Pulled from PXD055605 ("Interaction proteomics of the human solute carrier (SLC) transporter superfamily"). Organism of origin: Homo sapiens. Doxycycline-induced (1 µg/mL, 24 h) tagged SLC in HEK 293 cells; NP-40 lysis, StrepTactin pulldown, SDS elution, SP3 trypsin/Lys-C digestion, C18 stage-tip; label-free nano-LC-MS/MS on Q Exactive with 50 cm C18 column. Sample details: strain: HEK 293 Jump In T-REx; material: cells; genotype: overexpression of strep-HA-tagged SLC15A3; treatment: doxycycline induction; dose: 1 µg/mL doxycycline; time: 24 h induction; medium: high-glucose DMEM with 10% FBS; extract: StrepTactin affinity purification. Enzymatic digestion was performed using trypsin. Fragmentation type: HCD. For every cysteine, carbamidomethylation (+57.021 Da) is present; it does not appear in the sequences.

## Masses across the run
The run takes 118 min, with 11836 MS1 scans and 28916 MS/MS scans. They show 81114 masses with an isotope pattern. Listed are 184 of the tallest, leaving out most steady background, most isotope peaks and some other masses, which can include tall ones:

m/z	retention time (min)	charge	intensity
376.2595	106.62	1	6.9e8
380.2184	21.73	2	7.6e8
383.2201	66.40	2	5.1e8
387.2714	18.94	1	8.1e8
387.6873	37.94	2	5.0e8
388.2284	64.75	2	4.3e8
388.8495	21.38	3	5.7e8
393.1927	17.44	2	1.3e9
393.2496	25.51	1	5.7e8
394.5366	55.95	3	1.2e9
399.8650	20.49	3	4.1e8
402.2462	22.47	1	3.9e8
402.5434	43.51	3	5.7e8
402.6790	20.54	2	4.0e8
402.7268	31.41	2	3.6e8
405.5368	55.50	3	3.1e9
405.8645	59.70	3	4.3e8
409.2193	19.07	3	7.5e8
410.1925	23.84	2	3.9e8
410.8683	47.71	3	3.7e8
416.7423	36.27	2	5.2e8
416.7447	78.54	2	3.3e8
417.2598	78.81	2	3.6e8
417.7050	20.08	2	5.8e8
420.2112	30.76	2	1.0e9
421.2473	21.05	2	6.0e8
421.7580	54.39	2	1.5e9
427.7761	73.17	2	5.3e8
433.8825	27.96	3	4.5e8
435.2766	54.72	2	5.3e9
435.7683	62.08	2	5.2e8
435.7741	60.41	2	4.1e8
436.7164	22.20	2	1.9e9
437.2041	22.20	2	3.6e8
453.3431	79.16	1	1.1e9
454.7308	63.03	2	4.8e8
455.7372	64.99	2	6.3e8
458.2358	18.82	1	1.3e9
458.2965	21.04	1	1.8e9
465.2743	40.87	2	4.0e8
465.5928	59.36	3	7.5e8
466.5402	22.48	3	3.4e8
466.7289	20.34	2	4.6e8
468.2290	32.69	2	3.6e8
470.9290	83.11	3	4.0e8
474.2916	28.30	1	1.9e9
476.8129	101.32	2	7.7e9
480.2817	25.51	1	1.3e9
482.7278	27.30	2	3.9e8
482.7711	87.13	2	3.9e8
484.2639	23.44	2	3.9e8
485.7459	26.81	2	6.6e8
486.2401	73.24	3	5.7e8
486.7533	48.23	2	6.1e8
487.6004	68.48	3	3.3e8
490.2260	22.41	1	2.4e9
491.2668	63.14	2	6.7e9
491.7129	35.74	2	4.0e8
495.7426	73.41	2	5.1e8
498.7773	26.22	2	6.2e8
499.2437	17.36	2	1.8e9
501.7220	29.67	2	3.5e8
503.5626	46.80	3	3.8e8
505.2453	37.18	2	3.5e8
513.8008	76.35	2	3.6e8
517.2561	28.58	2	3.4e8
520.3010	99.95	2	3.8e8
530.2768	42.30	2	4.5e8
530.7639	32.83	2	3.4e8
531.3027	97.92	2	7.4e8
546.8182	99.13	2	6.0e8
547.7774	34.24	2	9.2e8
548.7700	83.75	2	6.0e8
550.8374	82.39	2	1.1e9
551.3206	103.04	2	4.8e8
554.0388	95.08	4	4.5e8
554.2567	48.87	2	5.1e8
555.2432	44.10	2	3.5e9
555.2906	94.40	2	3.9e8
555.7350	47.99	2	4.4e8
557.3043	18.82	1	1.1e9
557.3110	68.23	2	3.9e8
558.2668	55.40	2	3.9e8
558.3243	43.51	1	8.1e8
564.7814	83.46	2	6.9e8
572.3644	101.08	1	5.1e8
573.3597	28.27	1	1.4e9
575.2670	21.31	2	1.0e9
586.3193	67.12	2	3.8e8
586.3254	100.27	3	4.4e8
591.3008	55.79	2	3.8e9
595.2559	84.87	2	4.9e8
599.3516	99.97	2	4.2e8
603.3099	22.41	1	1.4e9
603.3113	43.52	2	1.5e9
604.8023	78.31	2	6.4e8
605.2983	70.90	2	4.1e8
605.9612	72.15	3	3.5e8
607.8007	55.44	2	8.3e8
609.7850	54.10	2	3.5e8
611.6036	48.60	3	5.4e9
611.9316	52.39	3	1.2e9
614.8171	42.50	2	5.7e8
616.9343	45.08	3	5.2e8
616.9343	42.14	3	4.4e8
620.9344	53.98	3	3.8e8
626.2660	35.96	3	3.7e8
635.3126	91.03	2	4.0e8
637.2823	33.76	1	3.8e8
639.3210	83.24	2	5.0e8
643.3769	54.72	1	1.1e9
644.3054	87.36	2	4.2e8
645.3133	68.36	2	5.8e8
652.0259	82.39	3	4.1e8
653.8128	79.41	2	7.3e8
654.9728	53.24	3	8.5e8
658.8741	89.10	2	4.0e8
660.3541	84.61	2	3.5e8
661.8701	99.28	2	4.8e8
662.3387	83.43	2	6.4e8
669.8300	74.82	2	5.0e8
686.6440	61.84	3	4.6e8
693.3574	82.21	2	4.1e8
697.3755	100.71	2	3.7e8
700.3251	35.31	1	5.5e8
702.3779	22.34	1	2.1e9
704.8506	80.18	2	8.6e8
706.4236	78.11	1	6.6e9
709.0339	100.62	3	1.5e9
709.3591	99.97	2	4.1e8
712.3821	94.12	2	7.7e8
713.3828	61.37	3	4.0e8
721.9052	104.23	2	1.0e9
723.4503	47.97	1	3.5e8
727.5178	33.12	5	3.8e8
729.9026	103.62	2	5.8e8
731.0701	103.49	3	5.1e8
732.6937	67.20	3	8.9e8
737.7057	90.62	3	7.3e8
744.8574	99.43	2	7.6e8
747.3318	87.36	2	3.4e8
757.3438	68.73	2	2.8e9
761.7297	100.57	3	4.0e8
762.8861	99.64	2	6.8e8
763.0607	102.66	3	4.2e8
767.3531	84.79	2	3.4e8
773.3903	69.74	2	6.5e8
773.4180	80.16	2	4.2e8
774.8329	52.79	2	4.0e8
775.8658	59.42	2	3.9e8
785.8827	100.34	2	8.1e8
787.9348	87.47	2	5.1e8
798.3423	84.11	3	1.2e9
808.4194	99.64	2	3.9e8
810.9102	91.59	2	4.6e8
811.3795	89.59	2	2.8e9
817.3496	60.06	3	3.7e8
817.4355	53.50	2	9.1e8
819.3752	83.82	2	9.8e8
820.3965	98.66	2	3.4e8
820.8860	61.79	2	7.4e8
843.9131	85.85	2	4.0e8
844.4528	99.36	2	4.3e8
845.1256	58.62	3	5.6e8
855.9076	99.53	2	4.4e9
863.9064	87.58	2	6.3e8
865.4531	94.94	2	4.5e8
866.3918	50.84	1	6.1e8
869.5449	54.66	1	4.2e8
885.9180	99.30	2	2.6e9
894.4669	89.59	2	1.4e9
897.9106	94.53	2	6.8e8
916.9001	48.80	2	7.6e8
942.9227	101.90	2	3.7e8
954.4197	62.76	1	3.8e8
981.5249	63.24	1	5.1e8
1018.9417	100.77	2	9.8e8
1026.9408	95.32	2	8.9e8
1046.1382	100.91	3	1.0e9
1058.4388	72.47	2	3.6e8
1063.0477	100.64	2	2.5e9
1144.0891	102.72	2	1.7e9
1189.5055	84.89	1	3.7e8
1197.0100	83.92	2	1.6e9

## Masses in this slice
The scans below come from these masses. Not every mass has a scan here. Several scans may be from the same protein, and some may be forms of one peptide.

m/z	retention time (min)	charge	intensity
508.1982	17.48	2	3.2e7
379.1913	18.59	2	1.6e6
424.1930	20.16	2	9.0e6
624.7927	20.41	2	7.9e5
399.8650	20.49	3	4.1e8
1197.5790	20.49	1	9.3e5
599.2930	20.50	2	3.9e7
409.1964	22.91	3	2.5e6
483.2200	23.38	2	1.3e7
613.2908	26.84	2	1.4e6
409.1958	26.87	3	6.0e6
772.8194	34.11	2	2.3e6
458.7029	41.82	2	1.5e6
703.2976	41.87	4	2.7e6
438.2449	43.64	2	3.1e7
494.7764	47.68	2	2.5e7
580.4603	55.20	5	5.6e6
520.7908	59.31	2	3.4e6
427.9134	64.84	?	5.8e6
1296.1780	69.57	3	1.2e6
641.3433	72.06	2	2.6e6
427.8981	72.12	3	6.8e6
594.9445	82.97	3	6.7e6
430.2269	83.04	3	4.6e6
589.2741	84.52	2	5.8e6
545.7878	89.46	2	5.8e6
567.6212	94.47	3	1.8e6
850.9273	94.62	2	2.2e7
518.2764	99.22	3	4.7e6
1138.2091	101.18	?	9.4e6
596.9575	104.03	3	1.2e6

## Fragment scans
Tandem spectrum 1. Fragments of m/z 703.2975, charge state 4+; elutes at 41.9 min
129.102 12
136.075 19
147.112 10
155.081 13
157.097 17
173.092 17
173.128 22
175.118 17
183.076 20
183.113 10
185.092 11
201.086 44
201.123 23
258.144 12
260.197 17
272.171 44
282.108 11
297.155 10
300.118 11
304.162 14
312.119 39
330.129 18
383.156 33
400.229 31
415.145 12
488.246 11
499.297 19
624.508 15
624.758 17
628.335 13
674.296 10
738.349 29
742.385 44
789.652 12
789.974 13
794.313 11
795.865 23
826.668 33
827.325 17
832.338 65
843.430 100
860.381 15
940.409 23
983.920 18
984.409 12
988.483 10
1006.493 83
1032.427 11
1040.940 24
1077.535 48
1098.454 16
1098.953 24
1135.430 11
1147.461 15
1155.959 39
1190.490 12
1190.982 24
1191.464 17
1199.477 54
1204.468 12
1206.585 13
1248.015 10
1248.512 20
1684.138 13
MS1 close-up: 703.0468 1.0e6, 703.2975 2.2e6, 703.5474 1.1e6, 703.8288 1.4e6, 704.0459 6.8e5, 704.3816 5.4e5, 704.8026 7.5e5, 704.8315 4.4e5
Best match: ISNPSDDNSCEDLEEERREEEEK via the M+1 peak
Assignment confidence: 99%
Next best: none close
Protein: Protein-L-isoaspartate O-methyltransferase domain-containing protein 2 (PCMTD2, Q9NV79)
Ions assigned:
147.11,y(1)
488.25,y(7)++
738.35,y(11)++
795.87,y(12)++
860.38,y(13)++
940.41,y(14)++
983.92,y(15)++
1040.94,y(16)++
1098.45,y(17)++
1155.96,y(18)++
1199.48,y(19)++
1248.02,y(20)++
832.34,y(20)+++
624.51,y(20)++++
201.12,b(2)
129.10,y(1)-H2O
258.14,y(2)-H2O
1032.43,y(16)-NH3++
1147.46,y(18)-NH3++
1190.49,y(19)-H2O++
1190.98,y(19)-NH3++
183.11,b(2)-H2O
297.16,b(3)-H2O
173.13,a(2)
282.11,int(PSD-H2O)
300.12,int(PSD)
415.15,int(PSDD)
624.76,y(20)++++ isotope
1098.95,y(17)++ isotope
1248.51,y(20)++ isotope

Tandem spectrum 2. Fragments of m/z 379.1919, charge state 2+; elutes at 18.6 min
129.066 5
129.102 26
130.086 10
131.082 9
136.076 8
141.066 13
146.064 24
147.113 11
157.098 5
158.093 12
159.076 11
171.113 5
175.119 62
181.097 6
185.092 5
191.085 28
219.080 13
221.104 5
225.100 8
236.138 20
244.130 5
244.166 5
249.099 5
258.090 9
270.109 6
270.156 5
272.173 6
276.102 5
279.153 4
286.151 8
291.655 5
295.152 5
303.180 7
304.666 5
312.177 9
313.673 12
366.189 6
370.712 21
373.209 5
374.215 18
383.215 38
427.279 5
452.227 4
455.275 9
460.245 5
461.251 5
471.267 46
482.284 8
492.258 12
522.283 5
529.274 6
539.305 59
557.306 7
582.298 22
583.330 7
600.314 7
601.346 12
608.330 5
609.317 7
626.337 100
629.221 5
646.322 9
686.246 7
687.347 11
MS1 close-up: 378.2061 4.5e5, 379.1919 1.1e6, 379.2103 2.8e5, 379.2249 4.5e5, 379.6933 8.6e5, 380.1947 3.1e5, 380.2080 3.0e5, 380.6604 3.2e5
Best match: MSGVAHR
Assignment confidence: 99%
Next best: none close
Protein: Propionyl-CoA carboxylase beta chain, mitochondrial (PCCB, P05166)
Ions assigned:
175.12,y(1)
312.18,y(2)
383.22,y(3)
482.28,y(4)
539.31,y(5)
270.16,y(5)++
626.34,y(6)
313.67,y(6)++
219.08,b(2)
276.10,b(3)
158.09,y(1)-NH3
295.15,y(2)-NH3
366.19,y(3)-NH3
522.28,y(5)-NH3
608.33,y(6)-H2O
609.32,y(6)-NH3
304.67,y(6)-H2O++
258.09,b(3)-H2O
191.09,a(2)
129.10,int(GV-CO)
157.10,int(GV)
171.11,int(VA)
244.13,int(SGV)

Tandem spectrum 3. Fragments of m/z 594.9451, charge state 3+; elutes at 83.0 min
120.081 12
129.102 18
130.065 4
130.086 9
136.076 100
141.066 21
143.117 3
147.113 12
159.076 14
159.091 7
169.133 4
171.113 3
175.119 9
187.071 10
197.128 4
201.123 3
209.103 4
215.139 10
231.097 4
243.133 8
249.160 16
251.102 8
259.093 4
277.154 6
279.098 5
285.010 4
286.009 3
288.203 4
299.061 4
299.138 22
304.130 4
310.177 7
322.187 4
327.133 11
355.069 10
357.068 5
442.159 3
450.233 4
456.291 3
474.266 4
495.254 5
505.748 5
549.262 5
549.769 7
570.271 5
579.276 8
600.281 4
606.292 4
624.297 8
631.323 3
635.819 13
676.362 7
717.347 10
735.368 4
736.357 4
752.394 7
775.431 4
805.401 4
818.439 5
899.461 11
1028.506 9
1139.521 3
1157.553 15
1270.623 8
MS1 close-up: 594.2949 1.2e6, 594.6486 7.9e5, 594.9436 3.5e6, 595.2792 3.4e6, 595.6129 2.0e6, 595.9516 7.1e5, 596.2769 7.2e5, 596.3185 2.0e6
Best match: ADYYLEEFKENAYK
Assignment confidence: 99%
Next best: none close
Protein: Protein-L-isoaspartate O-methyltransferase domain-containing protein 2 (PCMTD2, Q9NV79)
Ions assigned:
147.11,y(1)
310.18,y(2)
495.25,y(4)
624.30,y(5)
752.39,y(6)
899.46,y(7)
450.23,y(7)++
1028.51,y(8)
1157.55,y(9)
579.28,y(9)++
1270.62,y(10)
635.82,y(10)++
717.35,y(11)++
187.07,b(2)
129.10,y(1)-H2O
130.09,y(1)-NH3
606.29,y(5)-H2O
735.37,y(6)-NH3
505.75,y(8)-H2O++
1139.52,y(9)-H2O
570.27,y(9)-H2O++
159.08,a(2)
215.14,int(LE-CO)
231.10,int(EE-CO)
243.13,int(LE)
249.16,int(YL-CO)
251.10,int(DY-CO)
259.09,int(EE)
277.15,int(YL)
279.10,int(DY)
299.14,int(YY-CO)
327.13,int(YY)
442.16,int(DYY)
120.08,Imm-F
136.08,Imm-Y

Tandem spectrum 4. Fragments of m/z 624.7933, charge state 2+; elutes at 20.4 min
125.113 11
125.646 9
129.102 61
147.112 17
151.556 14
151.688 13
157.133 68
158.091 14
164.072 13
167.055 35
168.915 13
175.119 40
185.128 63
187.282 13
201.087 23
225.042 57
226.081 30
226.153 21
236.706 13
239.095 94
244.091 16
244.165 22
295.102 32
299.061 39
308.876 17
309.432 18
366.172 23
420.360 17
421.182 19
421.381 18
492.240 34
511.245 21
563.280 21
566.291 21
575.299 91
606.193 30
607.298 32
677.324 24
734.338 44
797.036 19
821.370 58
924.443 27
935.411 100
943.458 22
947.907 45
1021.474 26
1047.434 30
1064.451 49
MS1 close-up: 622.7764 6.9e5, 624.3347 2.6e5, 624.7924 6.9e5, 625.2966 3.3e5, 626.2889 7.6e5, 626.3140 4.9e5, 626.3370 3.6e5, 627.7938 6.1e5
Best match: LAENSGNASTER
Assignment confidence: 99%
Next best: none close
Protein: a variant or close relative of Adhesion G-protein coupled receptor G2 (ADGRG2, Q8IZP9)
Ions assigned:
175.12,y(1)
492.24,y(4)
563.28,y(5)
677.32,y(6)
734.34,y(7)
821.37,y(8)
935.41,y(9)
1064.45,y(10)
185.13,b(2)
158.09,y(1)-NH3
1047.43,y(10)-NH3
157.13,a(2)

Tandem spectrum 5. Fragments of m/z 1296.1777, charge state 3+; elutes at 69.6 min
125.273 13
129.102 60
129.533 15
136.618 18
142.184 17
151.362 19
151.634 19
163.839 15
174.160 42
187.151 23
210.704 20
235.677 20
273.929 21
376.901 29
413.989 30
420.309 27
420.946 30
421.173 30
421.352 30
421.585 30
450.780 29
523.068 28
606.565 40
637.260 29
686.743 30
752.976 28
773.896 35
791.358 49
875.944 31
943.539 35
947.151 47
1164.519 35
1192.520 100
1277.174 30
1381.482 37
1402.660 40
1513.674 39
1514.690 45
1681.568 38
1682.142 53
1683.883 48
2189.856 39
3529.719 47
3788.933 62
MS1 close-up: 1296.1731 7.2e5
Best match: RNNCFVESGQPICGNGMVEQGEECDCGYSDQCK via the M+2 peak
Assignment confidence: 50%
Next best: RNNCFVESGQPICGN[+0.9840]GMVEQGEECDCGYSDQCK via the M+1 peak 5%; other 45%
Protein: Disintegrin and metalloproteinase domain-containing protein 10 (ADAM10, O14672), if the peptide is right
Ions assigned under the best match:
637.26,y(5)
791.36,b(6)
1192.52,b(10)
1402.66,b(12)
129.10,y(1)-H2O
1164.52,a(10)

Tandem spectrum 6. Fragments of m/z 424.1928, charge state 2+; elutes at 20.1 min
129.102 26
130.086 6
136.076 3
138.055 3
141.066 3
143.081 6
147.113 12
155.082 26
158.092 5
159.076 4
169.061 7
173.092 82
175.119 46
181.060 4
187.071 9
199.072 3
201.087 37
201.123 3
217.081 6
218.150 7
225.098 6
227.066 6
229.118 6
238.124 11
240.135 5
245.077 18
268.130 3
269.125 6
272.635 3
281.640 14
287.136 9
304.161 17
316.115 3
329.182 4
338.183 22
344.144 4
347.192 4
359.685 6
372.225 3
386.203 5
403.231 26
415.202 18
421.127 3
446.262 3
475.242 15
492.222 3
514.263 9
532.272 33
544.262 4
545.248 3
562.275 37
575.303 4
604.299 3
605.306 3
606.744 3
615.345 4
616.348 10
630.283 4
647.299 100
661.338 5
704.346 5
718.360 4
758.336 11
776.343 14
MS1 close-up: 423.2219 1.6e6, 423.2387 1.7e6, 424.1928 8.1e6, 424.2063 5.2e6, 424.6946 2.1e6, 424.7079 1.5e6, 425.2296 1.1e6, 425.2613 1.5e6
Best match: AEDEQQK
Assignment confidence: 50%
Next best: EADEQQK 25%; other 25%
Ions assigned under the best match:
147.11,y(1)
403.23,y(3)
532.27,y(4)
647.30,y(5)
776.34,y(6)
201.09,b(2)
316.12,b(3)
129.10,y(1)-H2O
130.09,y(1)-NH3
386.20,y(3)-NH3
514.26,y(4)-H2O
758.34,y(6)-H2O
173.09,a(2)
217.08,int(ED-CO)
227.07,int(ED-H2O)
245.08,int(ED)

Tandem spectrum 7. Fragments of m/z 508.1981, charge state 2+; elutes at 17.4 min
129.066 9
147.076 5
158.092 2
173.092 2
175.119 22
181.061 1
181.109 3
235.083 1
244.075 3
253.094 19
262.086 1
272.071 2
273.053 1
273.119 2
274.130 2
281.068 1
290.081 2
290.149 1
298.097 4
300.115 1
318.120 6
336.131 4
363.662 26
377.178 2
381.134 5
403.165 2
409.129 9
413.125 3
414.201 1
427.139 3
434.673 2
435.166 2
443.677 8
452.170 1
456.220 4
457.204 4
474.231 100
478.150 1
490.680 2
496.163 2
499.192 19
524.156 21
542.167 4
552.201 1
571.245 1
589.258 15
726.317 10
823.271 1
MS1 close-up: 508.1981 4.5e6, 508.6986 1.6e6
Best match: ECHDPSDR
Assignment confidence: 99%
Next best: none close
Protein: Propionyl-CoA carboxylase beta chain, mitochondrial (PCCB, P05166)
Ions assigned:
175.12,y(1)
290.15,y(2)
377.18,y(3)
474.23,y(4)
589.26,y(5)
726.32,y(6)
363.66,y(6)++
443.68,y(7)++
290.08,b(2)
427.14,b(3)
542.17,b(4)
158.09,y(1)-NH3
273.12,y(2)-NH3
456.22,y(4)-H2O
457.20,y(4)-NH3
571.25,y(5)-H2O
434.67,y(7)-H2O++
435.17,y(7)-NH3++
272.07,b(2)-H2O
409.13,b(3)-H2O
524.16,b(4)-H2O
823.27,b(7)-H2O
262.09,a(2)
499.19,p-H2O++
253.09,int(HD)
298.10,int(CH)
413.13,int(CHD)

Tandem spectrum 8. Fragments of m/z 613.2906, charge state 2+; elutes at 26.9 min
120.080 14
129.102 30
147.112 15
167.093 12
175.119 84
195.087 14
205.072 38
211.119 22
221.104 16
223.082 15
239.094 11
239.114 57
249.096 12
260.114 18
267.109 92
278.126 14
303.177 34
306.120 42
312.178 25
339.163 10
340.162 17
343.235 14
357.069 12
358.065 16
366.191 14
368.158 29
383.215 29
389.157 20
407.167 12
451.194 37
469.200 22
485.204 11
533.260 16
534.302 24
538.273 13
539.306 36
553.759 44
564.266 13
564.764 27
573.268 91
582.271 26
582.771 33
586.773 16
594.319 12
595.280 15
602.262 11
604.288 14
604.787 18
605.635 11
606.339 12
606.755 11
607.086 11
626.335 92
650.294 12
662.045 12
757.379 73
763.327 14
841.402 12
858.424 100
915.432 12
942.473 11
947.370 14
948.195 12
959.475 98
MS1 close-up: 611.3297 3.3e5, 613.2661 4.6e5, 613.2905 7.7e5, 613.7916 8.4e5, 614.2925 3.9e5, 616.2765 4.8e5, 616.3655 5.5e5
Compared with scan 2, this peptide measures about 468.20 Da heavier. The peaks in common include that scan's y(1), y(2), y(3), y(5) and y(6).
Best match: [+27.9949]-THTTMSGVAHR
Assignment confidence: 85%
Next best: other 15%
Protein: Propionyl-CoA carboxylase beta chain, mitochondrial (PCCB, P05166)
Ions assigned:
175.12,y(1)
312.18,y(2)
383.22,y(3)
539.31,y(5)
626.34,y(6)
757.38,y(7)
858.42,y(8)
959.48,y(9)
267.11,b(2)
368.16,b(3)
469.20,b(4)
366.19,y(3)-NH3
841.40,y(8)-NH3
249.10,b(2)-H2O
451.19,b(4)-H2O
239.11,a(2)
340.16,a(3)
604.29,p-H2O++
604.79,p-H2O++ isotope

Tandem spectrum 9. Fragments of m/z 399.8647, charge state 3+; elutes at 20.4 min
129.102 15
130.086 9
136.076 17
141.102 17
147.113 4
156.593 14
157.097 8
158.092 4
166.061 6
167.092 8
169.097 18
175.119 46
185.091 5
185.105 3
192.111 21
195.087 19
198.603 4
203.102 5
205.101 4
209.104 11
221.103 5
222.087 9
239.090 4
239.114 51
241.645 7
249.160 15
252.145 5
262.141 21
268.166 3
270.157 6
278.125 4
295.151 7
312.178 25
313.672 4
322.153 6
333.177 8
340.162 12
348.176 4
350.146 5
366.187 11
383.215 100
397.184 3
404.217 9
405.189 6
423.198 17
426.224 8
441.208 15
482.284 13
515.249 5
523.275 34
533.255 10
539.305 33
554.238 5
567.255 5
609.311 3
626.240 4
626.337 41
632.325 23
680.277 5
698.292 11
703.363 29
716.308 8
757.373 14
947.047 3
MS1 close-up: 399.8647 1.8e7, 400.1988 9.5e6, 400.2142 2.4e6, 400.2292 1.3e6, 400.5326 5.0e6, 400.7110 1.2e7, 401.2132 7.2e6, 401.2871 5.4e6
Compared with scan 8, this peptide measures about 27.99 Da lighter. Shared peaks include that scan's y(1), y(2), y(3), y(5), y(6) and y(7). Shifted by that mass: that scan's b(2) to 239.11, b(3) to 340.16, b(4) to 441.21.
Best match: THTTMSGVAHR
Assignment confidence: 99%
Next best: none close
Protein: Propionyl-CoA carboxylase beta chain, mitochondrial (PCCB, P05166)
Ions assigned:
175.12,y(1)
312.18,y(2)
156.59,y(2)++
383.22,y(3)
192.11,y(3)++
482.28,y(4)
241.65,y(4)++
539.31,y(5)
270.16,y(5)++
626.34,y(6)
313.67,y(6)++
757.37,y(7)
239.11,b(2)
340.16,b(3)
441.21,b(4)
716.31,b(7)
158.09,y(1)-NH3
295.15,y(2)-NH3
366.19,y(3)-NH3
609.31,y(6)-NH3
221.10,b(2)-H2O
322.15,b(3)-H2O
423.20,b(4)-H2O
554.24,b(5)-H2O
698.29,b(7)-H2O
129.10,int(GV-CO)
157.10,int(GV)
185.09,int(TT-H2O)
203.10,int(TT)
209.10,int(AH)

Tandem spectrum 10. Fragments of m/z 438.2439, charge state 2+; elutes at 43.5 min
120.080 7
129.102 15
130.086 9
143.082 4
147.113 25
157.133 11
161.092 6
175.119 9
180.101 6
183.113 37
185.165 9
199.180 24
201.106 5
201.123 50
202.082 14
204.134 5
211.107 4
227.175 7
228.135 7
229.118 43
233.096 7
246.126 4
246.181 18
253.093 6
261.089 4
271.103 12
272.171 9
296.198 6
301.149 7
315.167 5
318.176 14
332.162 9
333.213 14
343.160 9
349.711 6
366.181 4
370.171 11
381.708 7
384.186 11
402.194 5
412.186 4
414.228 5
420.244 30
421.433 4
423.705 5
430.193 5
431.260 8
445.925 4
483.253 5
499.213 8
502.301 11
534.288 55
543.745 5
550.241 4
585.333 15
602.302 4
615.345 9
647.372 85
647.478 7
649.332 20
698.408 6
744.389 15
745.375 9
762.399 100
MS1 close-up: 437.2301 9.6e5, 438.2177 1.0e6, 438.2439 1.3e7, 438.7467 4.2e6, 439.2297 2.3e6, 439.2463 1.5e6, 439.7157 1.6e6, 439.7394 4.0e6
Best match: LDINSSVK
Assignment confidence: 99%
Next best: none close
Protein: Propionyl-CoA carboxylase beta chain, mitochondrial (PCCB, P05166)
Ions assigned:
147.11,y(1)
246.18,y(2)
333.21,y(3)
420.24,y(4)
534.29,y(5)
647.37,y(6)
762.40,y(7)
229.12,b(2)
129.10,y(1)-H2O
130.09,y(1)-NH3
744.39,y(7)-H2O
745.38,y(7)-NH3
211.11,b(2)-H2O
201.12,a(2)
202.08,int(NS)
228.14,int(IN)
315.17,int(INS)
343.16,int(DIN)
430.19,int(DINS)

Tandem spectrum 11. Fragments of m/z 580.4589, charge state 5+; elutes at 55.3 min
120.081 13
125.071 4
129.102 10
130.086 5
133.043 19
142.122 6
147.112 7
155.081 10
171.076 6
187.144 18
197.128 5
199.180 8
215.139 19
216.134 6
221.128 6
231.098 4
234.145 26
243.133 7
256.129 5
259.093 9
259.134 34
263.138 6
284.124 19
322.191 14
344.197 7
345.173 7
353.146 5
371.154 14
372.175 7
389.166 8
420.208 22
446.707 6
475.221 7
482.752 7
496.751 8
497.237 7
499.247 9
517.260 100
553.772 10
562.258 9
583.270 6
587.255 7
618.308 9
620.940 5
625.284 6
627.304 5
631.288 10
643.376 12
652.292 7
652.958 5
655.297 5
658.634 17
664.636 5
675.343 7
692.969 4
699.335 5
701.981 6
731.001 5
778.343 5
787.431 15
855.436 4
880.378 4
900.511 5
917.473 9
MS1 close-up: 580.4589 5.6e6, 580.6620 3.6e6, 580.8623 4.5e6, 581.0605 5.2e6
Best match: ITFAHEVGHNFGSPHDSGTECTPGESK
Assignment confidence: 99%
Next best: none close
Protein: Disintegrin and metalloproteinase domain-containing protein 10 (ADAM10, O14672)
Ions assigned:
147.11,y(1)
234.15,y(2)
420.21,y(4)
517.26,y(5)
259.13,y(5)++
618.31,y(6)
778.34,y(7)
215.14,b(2)
855.44,b(8)
496.75,b(9)++
553.77,b(10)++
627.30,b(11)++
664.64,b(19)+++
129.10,y(1)-H2O
130.09,y(1)-NH3
216.13,y(2)-H2O
345.17,y(3)-H2O
499.25,y(5)-H2O
197.13,b(2)-H2O
344.20,b(3)-H2O
187.14,a(2)
155.08,int(PG)
231.10,int(TE)
256.13,int(TPG)
284.12,int(PGE)
371.15,int(PGES)
120.08,Imm-F
133.04,Imm-C(cam)

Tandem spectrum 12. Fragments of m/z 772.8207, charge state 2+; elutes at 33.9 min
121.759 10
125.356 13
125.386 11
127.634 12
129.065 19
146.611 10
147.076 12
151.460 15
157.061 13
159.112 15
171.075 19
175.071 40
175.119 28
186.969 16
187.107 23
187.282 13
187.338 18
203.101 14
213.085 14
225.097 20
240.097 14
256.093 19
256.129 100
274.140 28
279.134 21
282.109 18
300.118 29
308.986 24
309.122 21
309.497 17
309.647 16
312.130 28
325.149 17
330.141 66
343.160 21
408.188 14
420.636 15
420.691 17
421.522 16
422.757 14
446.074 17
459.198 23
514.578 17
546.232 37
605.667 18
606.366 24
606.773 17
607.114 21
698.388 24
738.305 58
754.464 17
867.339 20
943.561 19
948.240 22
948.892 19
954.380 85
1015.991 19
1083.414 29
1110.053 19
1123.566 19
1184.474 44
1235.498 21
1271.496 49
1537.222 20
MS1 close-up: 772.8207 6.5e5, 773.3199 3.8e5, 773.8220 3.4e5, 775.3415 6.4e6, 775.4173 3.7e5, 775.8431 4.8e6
Best match: SSVSTESESSSFHSS
Assignment confidence: 99%
Next best: none close
Protein: C-X-C chemokine receptor type 4 (CXCR4, P61073)
Ions assigned:
330.14,y(3)
738.31,y(7)
867.34,y(8)
954.38,y(9)
1083.41,y(10)
1184.47,y(11)
1271.50,y(12)
175.07,b(2)
274.14,b(3)
312.13,y(3)-H2O
459.20,y(4)-H2O
546.23,y(5)-H2O
157.06,b(2)-H2O
256.13,b(3)-H2O
343.16,b(4)-H2O
147.08,a(2)
159.11,int(SV-CO)
187.11,int(SV)
225.10,int(HS)

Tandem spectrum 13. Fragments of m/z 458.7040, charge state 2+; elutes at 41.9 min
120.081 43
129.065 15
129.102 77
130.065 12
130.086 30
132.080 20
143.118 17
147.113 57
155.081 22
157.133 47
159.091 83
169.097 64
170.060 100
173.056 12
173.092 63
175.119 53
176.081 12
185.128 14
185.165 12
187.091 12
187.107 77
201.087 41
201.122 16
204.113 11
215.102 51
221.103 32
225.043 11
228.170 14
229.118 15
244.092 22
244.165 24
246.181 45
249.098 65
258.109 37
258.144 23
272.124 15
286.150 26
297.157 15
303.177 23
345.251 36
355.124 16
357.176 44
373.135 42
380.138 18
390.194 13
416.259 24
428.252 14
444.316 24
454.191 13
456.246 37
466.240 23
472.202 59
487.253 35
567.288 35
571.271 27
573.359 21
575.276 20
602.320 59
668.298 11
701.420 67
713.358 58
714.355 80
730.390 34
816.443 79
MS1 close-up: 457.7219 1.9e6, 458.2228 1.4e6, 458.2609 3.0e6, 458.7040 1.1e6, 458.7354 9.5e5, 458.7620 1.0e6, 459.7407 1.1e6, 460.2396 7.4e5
Best match: [-17.0265]-QHMFNEK
Assignment confidence: 90%
Next best: none close
Protein: Adhesion G-protein coupled receptor G2 (ADGRG2, Q8IZP9)
Ions assigned:
147.11,y(1)
390.19,y(3)
249.10,b(2)
380.14,b(3)
129.10,y(1)-H2O
130.09,y(1)-NH3
258.14,y(2)-H2O
221.10,a(2)
120.08,Imm-F

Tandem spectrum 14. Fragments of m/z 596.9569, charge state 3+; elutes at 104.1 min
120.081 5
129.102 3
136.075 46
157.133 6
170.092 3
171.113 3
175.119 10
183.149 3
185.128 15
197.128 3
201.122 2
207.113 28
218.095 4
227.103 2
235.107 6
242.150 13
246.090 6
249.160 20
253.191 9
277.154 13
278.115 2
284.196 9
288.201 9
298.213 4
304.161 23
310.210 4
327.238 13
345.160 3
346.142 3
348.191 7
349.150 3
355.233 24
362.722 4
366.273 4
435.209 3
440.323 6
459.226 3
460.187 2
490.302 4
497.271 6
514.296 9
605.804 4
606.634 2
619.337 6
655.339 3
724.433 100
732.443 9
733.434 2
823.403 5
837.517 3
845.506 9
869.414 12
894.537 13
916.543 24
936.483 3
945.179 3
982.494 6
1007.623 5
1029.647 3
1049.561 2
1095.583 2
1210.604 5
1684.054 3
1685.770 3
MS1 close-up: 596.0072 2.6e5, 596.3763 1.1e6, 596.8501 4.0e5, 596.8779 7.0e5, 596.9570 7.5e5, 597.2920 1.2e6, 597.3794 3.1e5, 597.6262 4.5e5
Best match: AYNMVDIIHS[+27.9949]VVDER
Assignment confidence: 85%
Next best: other 15%
Protein: Propionyl-CoA carboxylase beta chain, mitochondrial (PCCB, P05166)
Ions assigned:
175.12,y(1)
304.16,y(2)
869.41,y(7)
435.21,y(7)++
982.49,y(8)
1095.58,y(9)
1210.60,y(10)
605.80,y(10)++
655.34,y(11)++
235.11,b(2)
349.15,b(3)
207.11,a(2)
345.16,int(NMV)
346.14,int(MVD)
459.23,int(MVDI)
460.19,int(NMVD)
136.08,Imm-Y

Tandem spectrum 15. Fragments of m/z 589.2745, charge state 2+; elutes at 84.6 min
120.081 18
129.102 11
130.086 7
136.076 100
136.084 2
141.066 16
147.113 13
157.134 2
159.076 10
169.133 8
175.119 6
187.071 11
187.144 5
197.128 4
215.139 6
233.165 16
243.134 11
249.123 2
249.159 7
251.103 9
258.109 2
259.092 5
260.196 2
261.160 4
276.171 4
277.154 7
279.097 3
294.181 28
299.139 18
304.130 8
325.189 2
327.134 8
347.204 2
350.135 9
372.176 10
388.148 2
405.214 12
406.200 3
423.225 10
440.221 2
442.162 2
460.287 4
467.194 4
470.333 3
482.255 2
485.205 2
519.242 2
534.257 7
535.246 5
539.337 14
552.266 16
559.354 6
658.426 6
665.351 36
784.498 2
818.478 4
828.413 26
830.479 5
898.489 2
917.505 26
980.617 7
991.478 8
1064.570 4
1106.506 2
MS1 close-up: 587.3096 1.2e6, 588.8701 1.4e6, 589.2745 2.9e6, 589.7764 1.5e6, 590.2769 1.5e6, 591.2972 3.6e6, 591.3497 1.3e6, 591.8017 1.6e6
Compared with scan 3, this peptide measures about 605.28 Da lighter. Recurring here: that scan's b(2) and y(1). Shifted by that mass: that scan's y(7) to 294.18 (y(2) here), y(8) to 423.23 (y(3) here), y(9) to 552.27 (y(4) here), y(10) to 665.35 (y(5) here).
Best match: ADYYLEEFK
Assignment confidence: 99%
Next best: none close
Protein: Protein-L-isoaspartate O-methyltransferase domain-containing protein 2 (PCMTD2, Q9NV79)
Ions assigned:
147.11,y(1)
294.18,y(2)
423.23,y(3)
552.27,y(4)
665.35,y(5)
828.41,y(6)
991.48,y(7)
1106.51,y(8)
187.07,b(2)
350.14,b(3)
129.10,y(1)-H2O
130.09,y(1)-NH3
276.17,y(2)-H2O
277.15,y(2)-NH3
405.21,y(3)-H2O
406.20,y(3)-NH3
534.26,y(4)-H2O
535.25,y(4)-NH3
159.08,a(2)
215.14,int(LE-CO)
243.13,int(LE)
251.10,int(DY-CO)
259.09,int(EE)
279.10,int(DY)
299.14,int(YY-CO)
327.13,int(YY)
372.18,int(LEE)
440.22,int(YYL)
442.16,int(DYY)
519.24,int(LEEF)
120.08,Imm-F
136.08,Imm-Y

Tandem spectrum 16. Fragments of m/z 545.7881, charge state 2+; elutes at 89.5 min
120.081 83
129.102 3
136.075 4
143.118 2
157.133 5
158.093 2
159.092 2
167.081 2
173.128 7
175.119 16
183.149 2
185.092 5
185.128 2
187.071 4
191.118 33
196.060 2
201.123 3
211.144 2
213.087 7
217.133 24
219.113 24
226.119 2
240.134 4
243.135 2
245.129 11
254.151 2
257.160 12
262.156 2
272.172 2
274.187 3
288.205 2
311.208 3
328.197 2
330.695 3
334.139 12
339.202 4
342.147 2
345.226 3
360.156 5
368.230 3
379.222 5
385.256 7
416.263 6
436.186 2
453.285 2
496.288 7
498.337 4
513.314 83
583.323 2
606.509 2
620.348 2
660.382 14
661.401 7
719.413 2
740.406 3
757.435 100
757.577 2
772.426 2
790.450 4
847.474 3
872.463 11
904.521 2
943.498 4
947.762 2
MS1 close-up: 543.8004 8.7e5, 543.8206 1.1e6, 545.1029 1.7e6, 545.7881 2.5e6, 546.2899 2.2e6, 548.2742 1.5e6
Best match: FAN[+0.9840]PFPAAVR
Assignment confidence: 99%
Next best: none close
Protein: Propionyl-CoA carboxylase beta chain, mitochondrial (PCCB, P05166)
Ions assigned:
175.12,y(1)
274.19,y(2)
345.23,y(3)
416.26,y(4)
513.31,y(5)
257.16,y(5)++
660.38,y(6)
330.70,y(6)++
757.44,y(7)
379.22,y(7)++
872.46,y(8)
943.50,y(9)
219.11,b(2)
334.14,b(3)
158.09,y(1)-NH3
328.20,y(3)-NH3
496.29,y(5)-NH3
740.41,y(7)-NH3
191.12,a(2)
185.09,int(N[+0.9840]P-CO)
187.07,int(AN[+0.9840])
213.09,int(N[+0.9840]P)
217.13,int(PF-CO)
240.13,int(PAA)
245.13,int(PF)
339.20,int(PAAV)
360.16,int(N[+0.9840]PF)
583.32,int(PFPAAV)
120.08,Imm-F

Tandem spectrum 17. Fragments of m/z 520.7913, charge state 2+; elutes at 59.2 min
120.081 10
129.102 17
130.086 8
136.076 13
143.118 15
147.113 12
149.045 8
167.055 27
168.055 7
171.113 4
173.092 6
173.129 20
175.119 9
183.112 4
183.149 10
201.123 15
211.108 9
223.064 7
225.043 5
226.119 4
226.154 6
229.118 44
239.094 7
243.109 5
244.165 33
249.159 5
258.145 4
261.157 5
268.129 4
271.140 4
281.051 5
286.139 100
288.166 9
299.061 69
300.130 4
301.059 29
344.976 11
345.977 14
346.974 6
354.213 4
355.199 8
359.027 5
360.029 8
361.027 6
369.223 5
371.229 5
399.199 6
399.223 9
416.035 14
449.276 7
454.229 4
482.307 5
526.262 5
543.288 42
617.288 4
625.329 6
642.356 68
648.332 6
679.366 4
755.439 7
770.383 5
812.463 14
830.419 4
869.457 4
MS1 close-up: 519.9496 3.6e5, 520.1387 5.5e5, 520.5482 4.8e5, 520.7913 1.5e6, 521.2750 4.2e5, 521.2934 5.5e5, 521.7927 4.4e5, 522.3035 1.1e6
Best match: T[+27.9949]VGIVGNQPK
Assignment confidence: 45%
Next best: [+27.9949]-TVGIVGNQPK 40%
Protein: Propionyl-CoA carboxylase beta chain, mitochondrial (PCCB, P05166)
Ions assigned under the best match:
147.11,y(1)
244.17,y(2)
543.29,y(5)
642.36,y(6)
755.44,y(7)
812.46,y(8)
229.12,b(2)
286.14,b(3)
399.22,b(4)
129.10,y(1)-H2O
130.09,y(1)-NH3
226.15,y(2)-H2O
354.21,y(3)-H2O
355.20,y(3)-NH3
526.26,y(5)-NH3
625.33,y(6)-NH3
211.11,b(2)-H2O
268.13,b(3)-H2O
201.12,a(2)
258.15,a(3)
371.23,a(4)
143.12,int(GI-CO)
171.11,int(GI)
226.12,int(QP)
243.11,int(NQ)
271.14,int(VGN)
300.13,int(GNQ)
399.20,int(VGNQ)

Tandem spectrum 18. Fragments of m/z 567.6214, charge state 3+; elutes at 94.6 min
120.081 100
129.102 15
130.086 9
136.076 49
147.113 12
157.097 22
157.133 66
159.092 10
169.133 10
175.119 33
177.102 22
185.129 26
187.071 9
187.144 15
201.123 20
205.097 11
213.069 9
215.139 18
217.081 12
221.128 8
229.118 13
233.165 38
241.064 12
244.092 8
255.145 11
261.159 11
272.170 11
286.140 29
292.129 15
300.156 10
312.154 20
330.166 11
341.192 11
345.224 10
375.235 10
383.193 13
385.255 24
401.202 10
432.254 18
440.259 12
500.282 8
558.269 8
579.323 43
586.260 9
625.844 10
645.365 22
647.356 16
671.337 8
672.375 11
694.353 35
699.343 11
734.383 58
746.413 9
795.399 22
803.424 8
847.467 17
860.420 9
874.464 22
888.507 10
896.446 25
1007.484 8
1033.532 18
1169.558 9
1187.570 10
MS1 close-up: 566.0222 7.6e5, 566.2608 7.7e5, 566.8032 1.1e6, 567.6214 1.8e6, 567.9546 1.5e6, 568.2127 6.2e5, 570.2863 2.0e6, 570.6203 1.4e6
Best match: AIDTIYQTTDFSGIR
Assignment confidence: 99%
Next best: none close
Protein: Disintegrin and metalloproteinase domain-containing protein 10 (ADAM10, O14672)
Ions assigned:
175.12,y(1)
345.22,y(3)
432.25,y(4)
579.32,y(5)
694.35,y(6)
795.40,y(7)
896.45,y(8)
1187.57,y(10)
185.13,b(2)
300.16,b(3)
401.20,b(4)
1007.48,y(9)-NH3
1169.56,y(10)-H2O
383.19,b(4)-H2O
157.13,a(2)
187.14,int(TI-CO)
201.12,int(ID-CO)
215.14,int(TI)
217.08,int(DT)
229.12,int(ID)
292.13,int(YQ)
312.15,int(IDT-H2O)
330.17,int(IDT)
120.08,Imm-F
136.08,Imm-Y

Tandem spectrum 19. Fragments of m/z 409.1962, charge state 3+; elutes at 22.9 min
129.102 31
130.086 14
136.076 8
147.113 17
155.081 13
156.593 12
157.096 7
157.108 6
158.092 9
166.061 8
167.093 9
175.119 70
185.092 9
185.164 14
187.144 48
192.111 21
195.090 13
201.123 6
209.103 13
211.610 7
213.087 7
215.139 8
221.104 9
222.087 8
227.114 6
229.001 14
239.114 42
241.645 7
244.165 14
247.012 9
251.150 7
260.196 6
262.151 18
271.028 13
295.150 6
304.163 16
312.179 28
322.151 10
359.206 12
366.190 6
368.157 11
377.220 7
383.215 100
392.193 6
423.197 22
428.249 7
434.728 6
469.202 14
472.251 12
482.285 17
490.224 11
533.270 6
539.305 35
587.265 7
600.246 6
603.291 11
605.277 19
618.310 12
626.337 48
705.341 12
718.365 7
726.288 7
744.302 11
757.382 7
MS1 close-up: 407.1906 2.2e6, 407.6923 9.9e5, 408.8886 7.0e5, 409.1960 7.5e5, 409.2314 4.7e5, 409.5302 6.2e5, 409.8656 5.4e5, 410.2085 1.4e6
The same neutral mass as scan 8, in a different charge state, but 4 min earlier. A modification may sit on another residue here, which would move the fragments between the two sites. Shared peaks include that scan's b(3), b(4), y(1), y(2), y(3), y(5), y(6) and y(7).
Best match: THT[+27.9949]TMSGVAHR
Assignment confidence: 55%
Next best: THTT[+27.9949]MSGVAHR 35%
Protein: Propionyl-CoA carboxylase beta chain, mitochondrial (PCCB, P05166)
Ions assigned under the best match:
175.12,y(1)
312.18,y(2)
156.59,y(2)++
383.22,y(3)
192.11,y(3)++
482.29,y(4)
241.65,y(4)++
539.31,y(5)
626.34,y(6)
757.38,y(7)
239.11,b(2)
368.16,b(3)
469.20,b(4)
600.25,b(5)
744.30,b(7)
157.11,y(1)-H2O
158.09,y(1)-NH3
295.15,y(2)-NH3
366.19,y(3)-NH3
221.10,b(2)-H2O
726.29,b(7)-H2O
129.10,int(GV-CO)
157.10,int(GV)
209.10,int(AH)

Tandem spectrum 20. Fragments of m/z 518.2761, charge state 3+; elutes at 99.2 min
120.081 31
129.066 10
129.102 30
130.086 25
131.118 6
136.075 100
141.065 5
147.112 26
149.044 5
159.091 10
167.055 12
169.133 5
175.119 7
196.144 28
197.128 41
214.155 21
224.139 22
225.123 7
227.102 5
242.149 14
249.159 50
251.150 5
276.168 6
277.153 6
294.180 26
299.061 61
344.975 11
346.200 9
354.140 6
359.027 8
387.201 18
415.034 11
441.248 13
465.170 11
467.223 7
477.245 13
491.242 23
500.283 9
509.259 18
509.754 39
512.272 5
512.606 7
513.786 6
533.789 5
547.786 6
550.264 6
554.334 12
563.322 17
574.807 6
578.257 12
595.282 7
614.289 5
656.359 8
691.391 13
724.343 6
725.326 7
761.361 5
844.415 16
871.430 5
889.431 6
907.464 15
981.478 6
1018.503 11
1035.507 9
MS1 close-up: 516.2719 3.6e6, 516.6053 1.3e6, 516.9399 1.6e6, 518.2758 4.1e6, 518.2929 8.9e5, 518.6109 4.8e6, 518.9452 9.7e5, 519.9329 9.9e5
Best match: QLYIQTDHLFFK
Assignment confidence: 99%
Next best: none close
Protein: Disintegrin and metalloproteinase domain-containing protein 10 (ADAM10, O14672)
Ions assigned:
147.11,y(1)
294.18,y(2)
441.25,y(3)
554.33,y(4)
691.39,y(5)
346.20,y(5)++
907.46,y(7)
574.81,y(9)++
242.15,b(2)
129.10,y(1)-H2O
130.09,y(1)-NH3
276.17,y(2)-H2O
277.15,y(2)-NH3
1018.50,y(8)-NH3
509.26,y(8)-H2O++
509.75,y(8)-NH3++
224.14,b(2)-H2O
225.12,b(2)-NH3
387.20,b(3)-H2O
500.28,b(4)-H2O
844.42,b(7)-H2O
981.48,b(8)-H2O
491.24,b(8)-H2O++
547.79,b(9)-H2O++
214.16,a(2)
512.27,p-H2O+++
251.15,int(HL)
354.14,int(TDH)
467.22,int(TDHL)
120.08,Imm-F
136.08,Imm-Y
512.61,p-H2O+++ isotope

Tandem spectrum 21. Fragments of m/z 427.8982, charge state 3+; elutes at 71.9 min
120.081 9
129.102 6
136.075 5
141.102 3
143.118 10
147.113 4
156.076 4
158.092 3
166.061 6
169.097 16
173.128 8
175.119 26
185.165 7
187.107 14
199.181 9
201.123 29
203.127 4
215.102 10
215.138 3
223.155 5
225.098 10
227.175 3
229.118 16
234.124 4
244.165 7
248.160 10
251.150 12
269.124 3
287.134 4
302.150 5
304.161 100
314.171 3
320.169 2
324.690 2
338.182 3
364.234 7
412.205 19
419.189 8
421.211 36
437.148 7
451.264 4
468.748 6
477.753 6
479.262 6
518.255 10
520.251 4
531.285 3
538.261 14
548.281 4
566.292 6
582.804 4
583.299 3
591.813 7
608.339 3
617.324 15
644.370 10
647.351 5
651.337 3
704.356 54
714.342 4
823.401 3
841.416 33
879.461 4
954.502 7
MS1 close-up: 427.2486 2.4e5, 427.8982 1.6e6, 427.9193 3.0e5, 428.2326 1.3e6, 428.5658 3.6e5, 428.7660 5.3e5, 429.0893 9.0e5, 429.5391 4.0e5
Best match: VDIIHSVVDER
Assignment confidence: 99%
Next best: none close
Protein: Propionyl-CoA carboxylase beta chain, mitochondrial (PCCB, P05166)
Ions assigned:
175.12,y(1)
304.16,y(2)
419.19,y(3)
518.26,y(4)
617.32,y(5)
704.36,y(6)
841.42,y(7)
421.21,y(7)++
954.50,y(8)
477.75,y(8)++
591.81,y(10)++
215.10,b(2)
158.09,y(1)-NH3
287.13,y(2)-NH3
823.40,y(7)-H2O
412.21,y(7)-H2O++
468.75,y(8)-H2O++
582.80,y(10)-H2O++
583.30,y(10)-NH3++
647.35,b(6)-H2O
187.11,a(2)
199.18,int(II-CO)
201.12,int(DI-CO)
223.16,int(IH-CO)
225.10,int(HS)
227.18,int(II)
229.12,int(DI)
251.15,int(IH)
314.17,int(VVD)
320.17,int(IHS-H2O)
338.18,int(IHS)
364.23,int(IIH)
451.26,int(IIHS)
479.26,int(DIIH)

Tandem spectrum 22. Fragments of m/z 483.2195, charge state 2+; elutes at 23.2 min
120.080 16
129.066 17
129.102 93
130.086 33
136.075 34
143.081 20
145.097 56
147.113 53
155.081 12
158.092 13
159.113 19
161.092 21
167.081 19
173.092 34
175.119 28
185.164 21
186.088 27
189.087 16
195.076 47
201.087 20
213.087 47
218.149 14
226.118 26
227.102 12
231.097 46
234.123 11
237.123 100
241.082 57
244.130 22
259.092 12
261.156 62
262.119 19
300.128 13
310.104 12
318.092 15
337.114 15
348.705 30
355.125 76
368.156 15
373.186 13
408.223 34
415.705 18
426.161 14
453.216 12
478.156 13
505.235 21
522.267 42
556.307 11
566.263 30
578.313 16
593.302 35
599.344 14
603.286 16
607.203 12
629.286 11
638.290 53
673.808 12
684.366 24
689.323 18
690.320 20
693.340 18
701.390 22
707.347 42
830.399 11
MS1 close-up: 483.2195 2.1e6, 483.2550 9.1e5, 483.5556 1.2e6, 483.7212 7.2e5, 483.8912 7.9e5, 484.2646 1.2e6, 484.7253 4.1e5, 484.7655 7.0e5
Best match: EENANFNK
Assignment confidence: 99%
Next best: none close
Protein: C-X-C chemokine receptor type 4 (CXCR4, P61073)
Ions assigned:
147.11,y(1)
261.16,y(2)
408.22,y(3)
522.27,y(4)
593.30,y(5)
707.35,y(6)
259.09,b(2)
129.10,y(1)-H2O
130.09,y(1)-NH3
244.13,y(2)-NH3
505.24,y(4)-NH3
690.32,y(6)-NH3
241.08,b(2)-H2O
355.13,b(3)-H2O
426.16,b(4)-H2O
231.10,a(2)
300.13,int(NAN)
120.08,Imm-F

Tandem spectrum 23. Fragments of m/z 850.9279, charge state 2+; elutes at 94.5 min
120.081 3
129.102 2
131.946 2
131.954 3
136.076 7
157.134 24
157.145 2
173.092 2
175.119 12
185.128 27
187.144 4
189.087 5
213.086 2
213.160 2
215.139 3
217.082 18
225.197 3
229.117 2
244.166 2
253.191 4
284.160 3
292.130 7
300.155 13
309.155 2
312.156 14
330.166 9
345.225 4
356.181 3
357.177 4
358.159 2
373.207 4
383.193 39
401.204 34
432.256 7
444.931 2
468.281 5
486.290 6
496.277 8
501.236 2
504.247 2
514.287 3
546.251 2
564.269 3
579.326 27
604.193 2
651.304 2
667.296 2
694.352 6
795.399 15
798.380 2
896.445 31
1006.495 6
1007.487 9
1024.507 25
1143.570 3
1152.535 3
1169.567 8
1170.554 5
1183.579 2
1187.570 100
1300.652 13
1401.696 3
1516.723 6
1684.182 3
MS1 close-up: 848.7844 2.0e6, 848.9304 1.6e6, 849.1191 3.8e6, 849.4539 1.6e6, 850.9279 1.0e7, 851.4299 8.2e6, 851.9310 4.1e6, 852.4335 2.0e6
The same neutral mass as scan 18, in a different charge state and at about the same time. Shared peaks include that scan's y(1), y(3), y(4), y(5), y(6), y(7), y(8) and y(10).
Best match: AIDTIYQTTDFSGIR
Assignment confidence: 99%
Next best: none close
Protein: Disintegrin and metalloproteinase domain-containing protein 10 (ADAM10, O14672)
Ions assigned:
175.12,y(1)
345.23,y(3)
432.26,y(4)
579.33,y(5)
694.35,y(6)
795.40,y(7)
896.45,y(8)
1024.51,y(9)
1187.57,y(10)
1300.65,y(11)
1401.70,y(12)
1516.72,y(13)
185.13,b(2)
300.16,b(3)
401.20,b(4)
514.29,b(5)
1006.50,y(9)-H2O
504.25,y(9)-NH3++
1169.57,y(10)-H2O
383.19,b(4)-H2O
496.28,b(5)-H2O
157.13,a(2)
373.21,a(4)
486.29,a(5)
187.14,int(TI-CO)
189.09,int(DT-CO)
215.14,int(TI)
217.08,int(DT)
229.12,int(ID)
292.13,int(YQ)
312.16,int(IDT-H2O)
330.17,int(IDT)
120.08,Imm-F
136.08,Imm-Y

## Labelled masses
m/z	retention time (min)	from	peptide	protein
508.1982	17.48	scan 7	ECHDPSDR	PCCB
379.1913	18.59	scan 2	MSGVAHR	PCCB
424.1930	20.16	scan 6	AEDEQQK (only a guess)	-
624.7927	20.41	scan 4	LAENSGNASTER	a variant or close relative of ADGRG2
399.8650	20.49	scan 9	THTTMSGVAHR	PCCB
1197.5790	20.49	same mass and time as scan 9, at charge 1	THTTMSGVAHR	PCCB
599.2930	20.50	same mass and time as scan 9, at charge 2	THTTMSGVAHR	PCCB
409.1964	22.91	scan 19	THT[+27.9949]TMSGVAHR (site uncertain)	PCCB
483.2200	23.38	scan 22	EENANFNK	CXCR4
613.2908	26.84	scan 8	[+27.9949]-THTTMSGVAHR	PCCB
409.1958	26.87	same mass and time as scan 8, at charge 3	[+27.9949]-THTTMSGVAHR	PCCB
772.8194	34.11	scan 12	SSVSTESESSSFHSS	CXCR4
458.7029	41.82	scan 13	[-17.0265]-QHMFNEK	ADGRG2
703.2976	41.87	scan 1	ISNPSDDNSCEDLEEERREEEEK via the M+1 peak	PCMTD2
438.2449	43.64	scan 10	LDINSSVK	PCCB
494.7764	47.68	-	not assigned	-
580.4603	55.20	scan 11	ITFAHEVGHNFGSPHDSGTECTPGESK	ADAM10
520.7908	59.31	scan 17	T[+27.9949]VGIVGNQPK (site uncertain)	PCCB
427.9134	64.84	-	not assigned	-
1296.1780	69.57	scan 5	RNNCFVESGQPICGNGMVEQGEECDCGYSDQCK via the M+2 peak (uncertain)	ADAM10, if the peptide is right
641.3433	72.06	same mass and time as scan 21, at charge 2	VDIIHSVVDER	PCCB
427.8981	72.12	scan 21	VDIIHSVVDER	PCCB
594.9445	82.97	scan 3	ADYYLEEFKENAYK	PCMTD2
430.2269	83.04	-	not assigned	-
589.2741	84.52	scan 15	ADYYLEEFK	PCMTD2
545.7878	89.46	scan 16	FAN[+0.9840]PFPAAVR	PCCB
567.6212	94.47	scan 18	AIDTIYQTTDFSGIR	ADAM10
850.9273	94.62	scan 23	AIDTIYQTTDFSGIR	ADAM10
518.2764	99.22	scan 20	QLYIQTDHLFFK	ADAM10
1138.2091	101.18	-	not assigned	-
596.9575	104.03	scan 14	AYNMVDIIHS[+27.9949]VVDER	PCCB

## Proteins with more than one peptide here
- Scans 1, 3 and 15: 3 peptides of Protein-L-isoaspartate O-methyltransferase domain-containing protein 2 (PCMTD2, Q9NV79). These scans cover residues 39-52 and 302-324 of its 361 residues.
- Scans 2, 7, 8, 9, 10, 14, 16, 17, 19 and 21: 8 peptides of Propionyl-CoA carboxylase beta chain, mitochondrial (PCCB, P05166). These scans cover residues 249-259, 290-297, 313-327, 351-360, 366-373 and 490-499 of its 539 residues.
- Scans 4 and 13: 2 peptides of Adhesion G-protein coupled receptor G2 (ADGRG2, Q8IZP9) or of its close relatives.
- Scans 11, 18, 20 and 23: 3 peptides of Disintegrin and metalloproteinase domain-containing protein 10 (ADAM10, O14672). These scans cover residues 223-234, 252-266 and 379-405 of its 748 residues. Scan 5 may belong here too.
- Scans 12 and 22: 2 peptides of C-X-C chemokine receptor type 4 (CXCR4, P61073). These scans cover residues 31-38 and 338-352 of its 352 residues.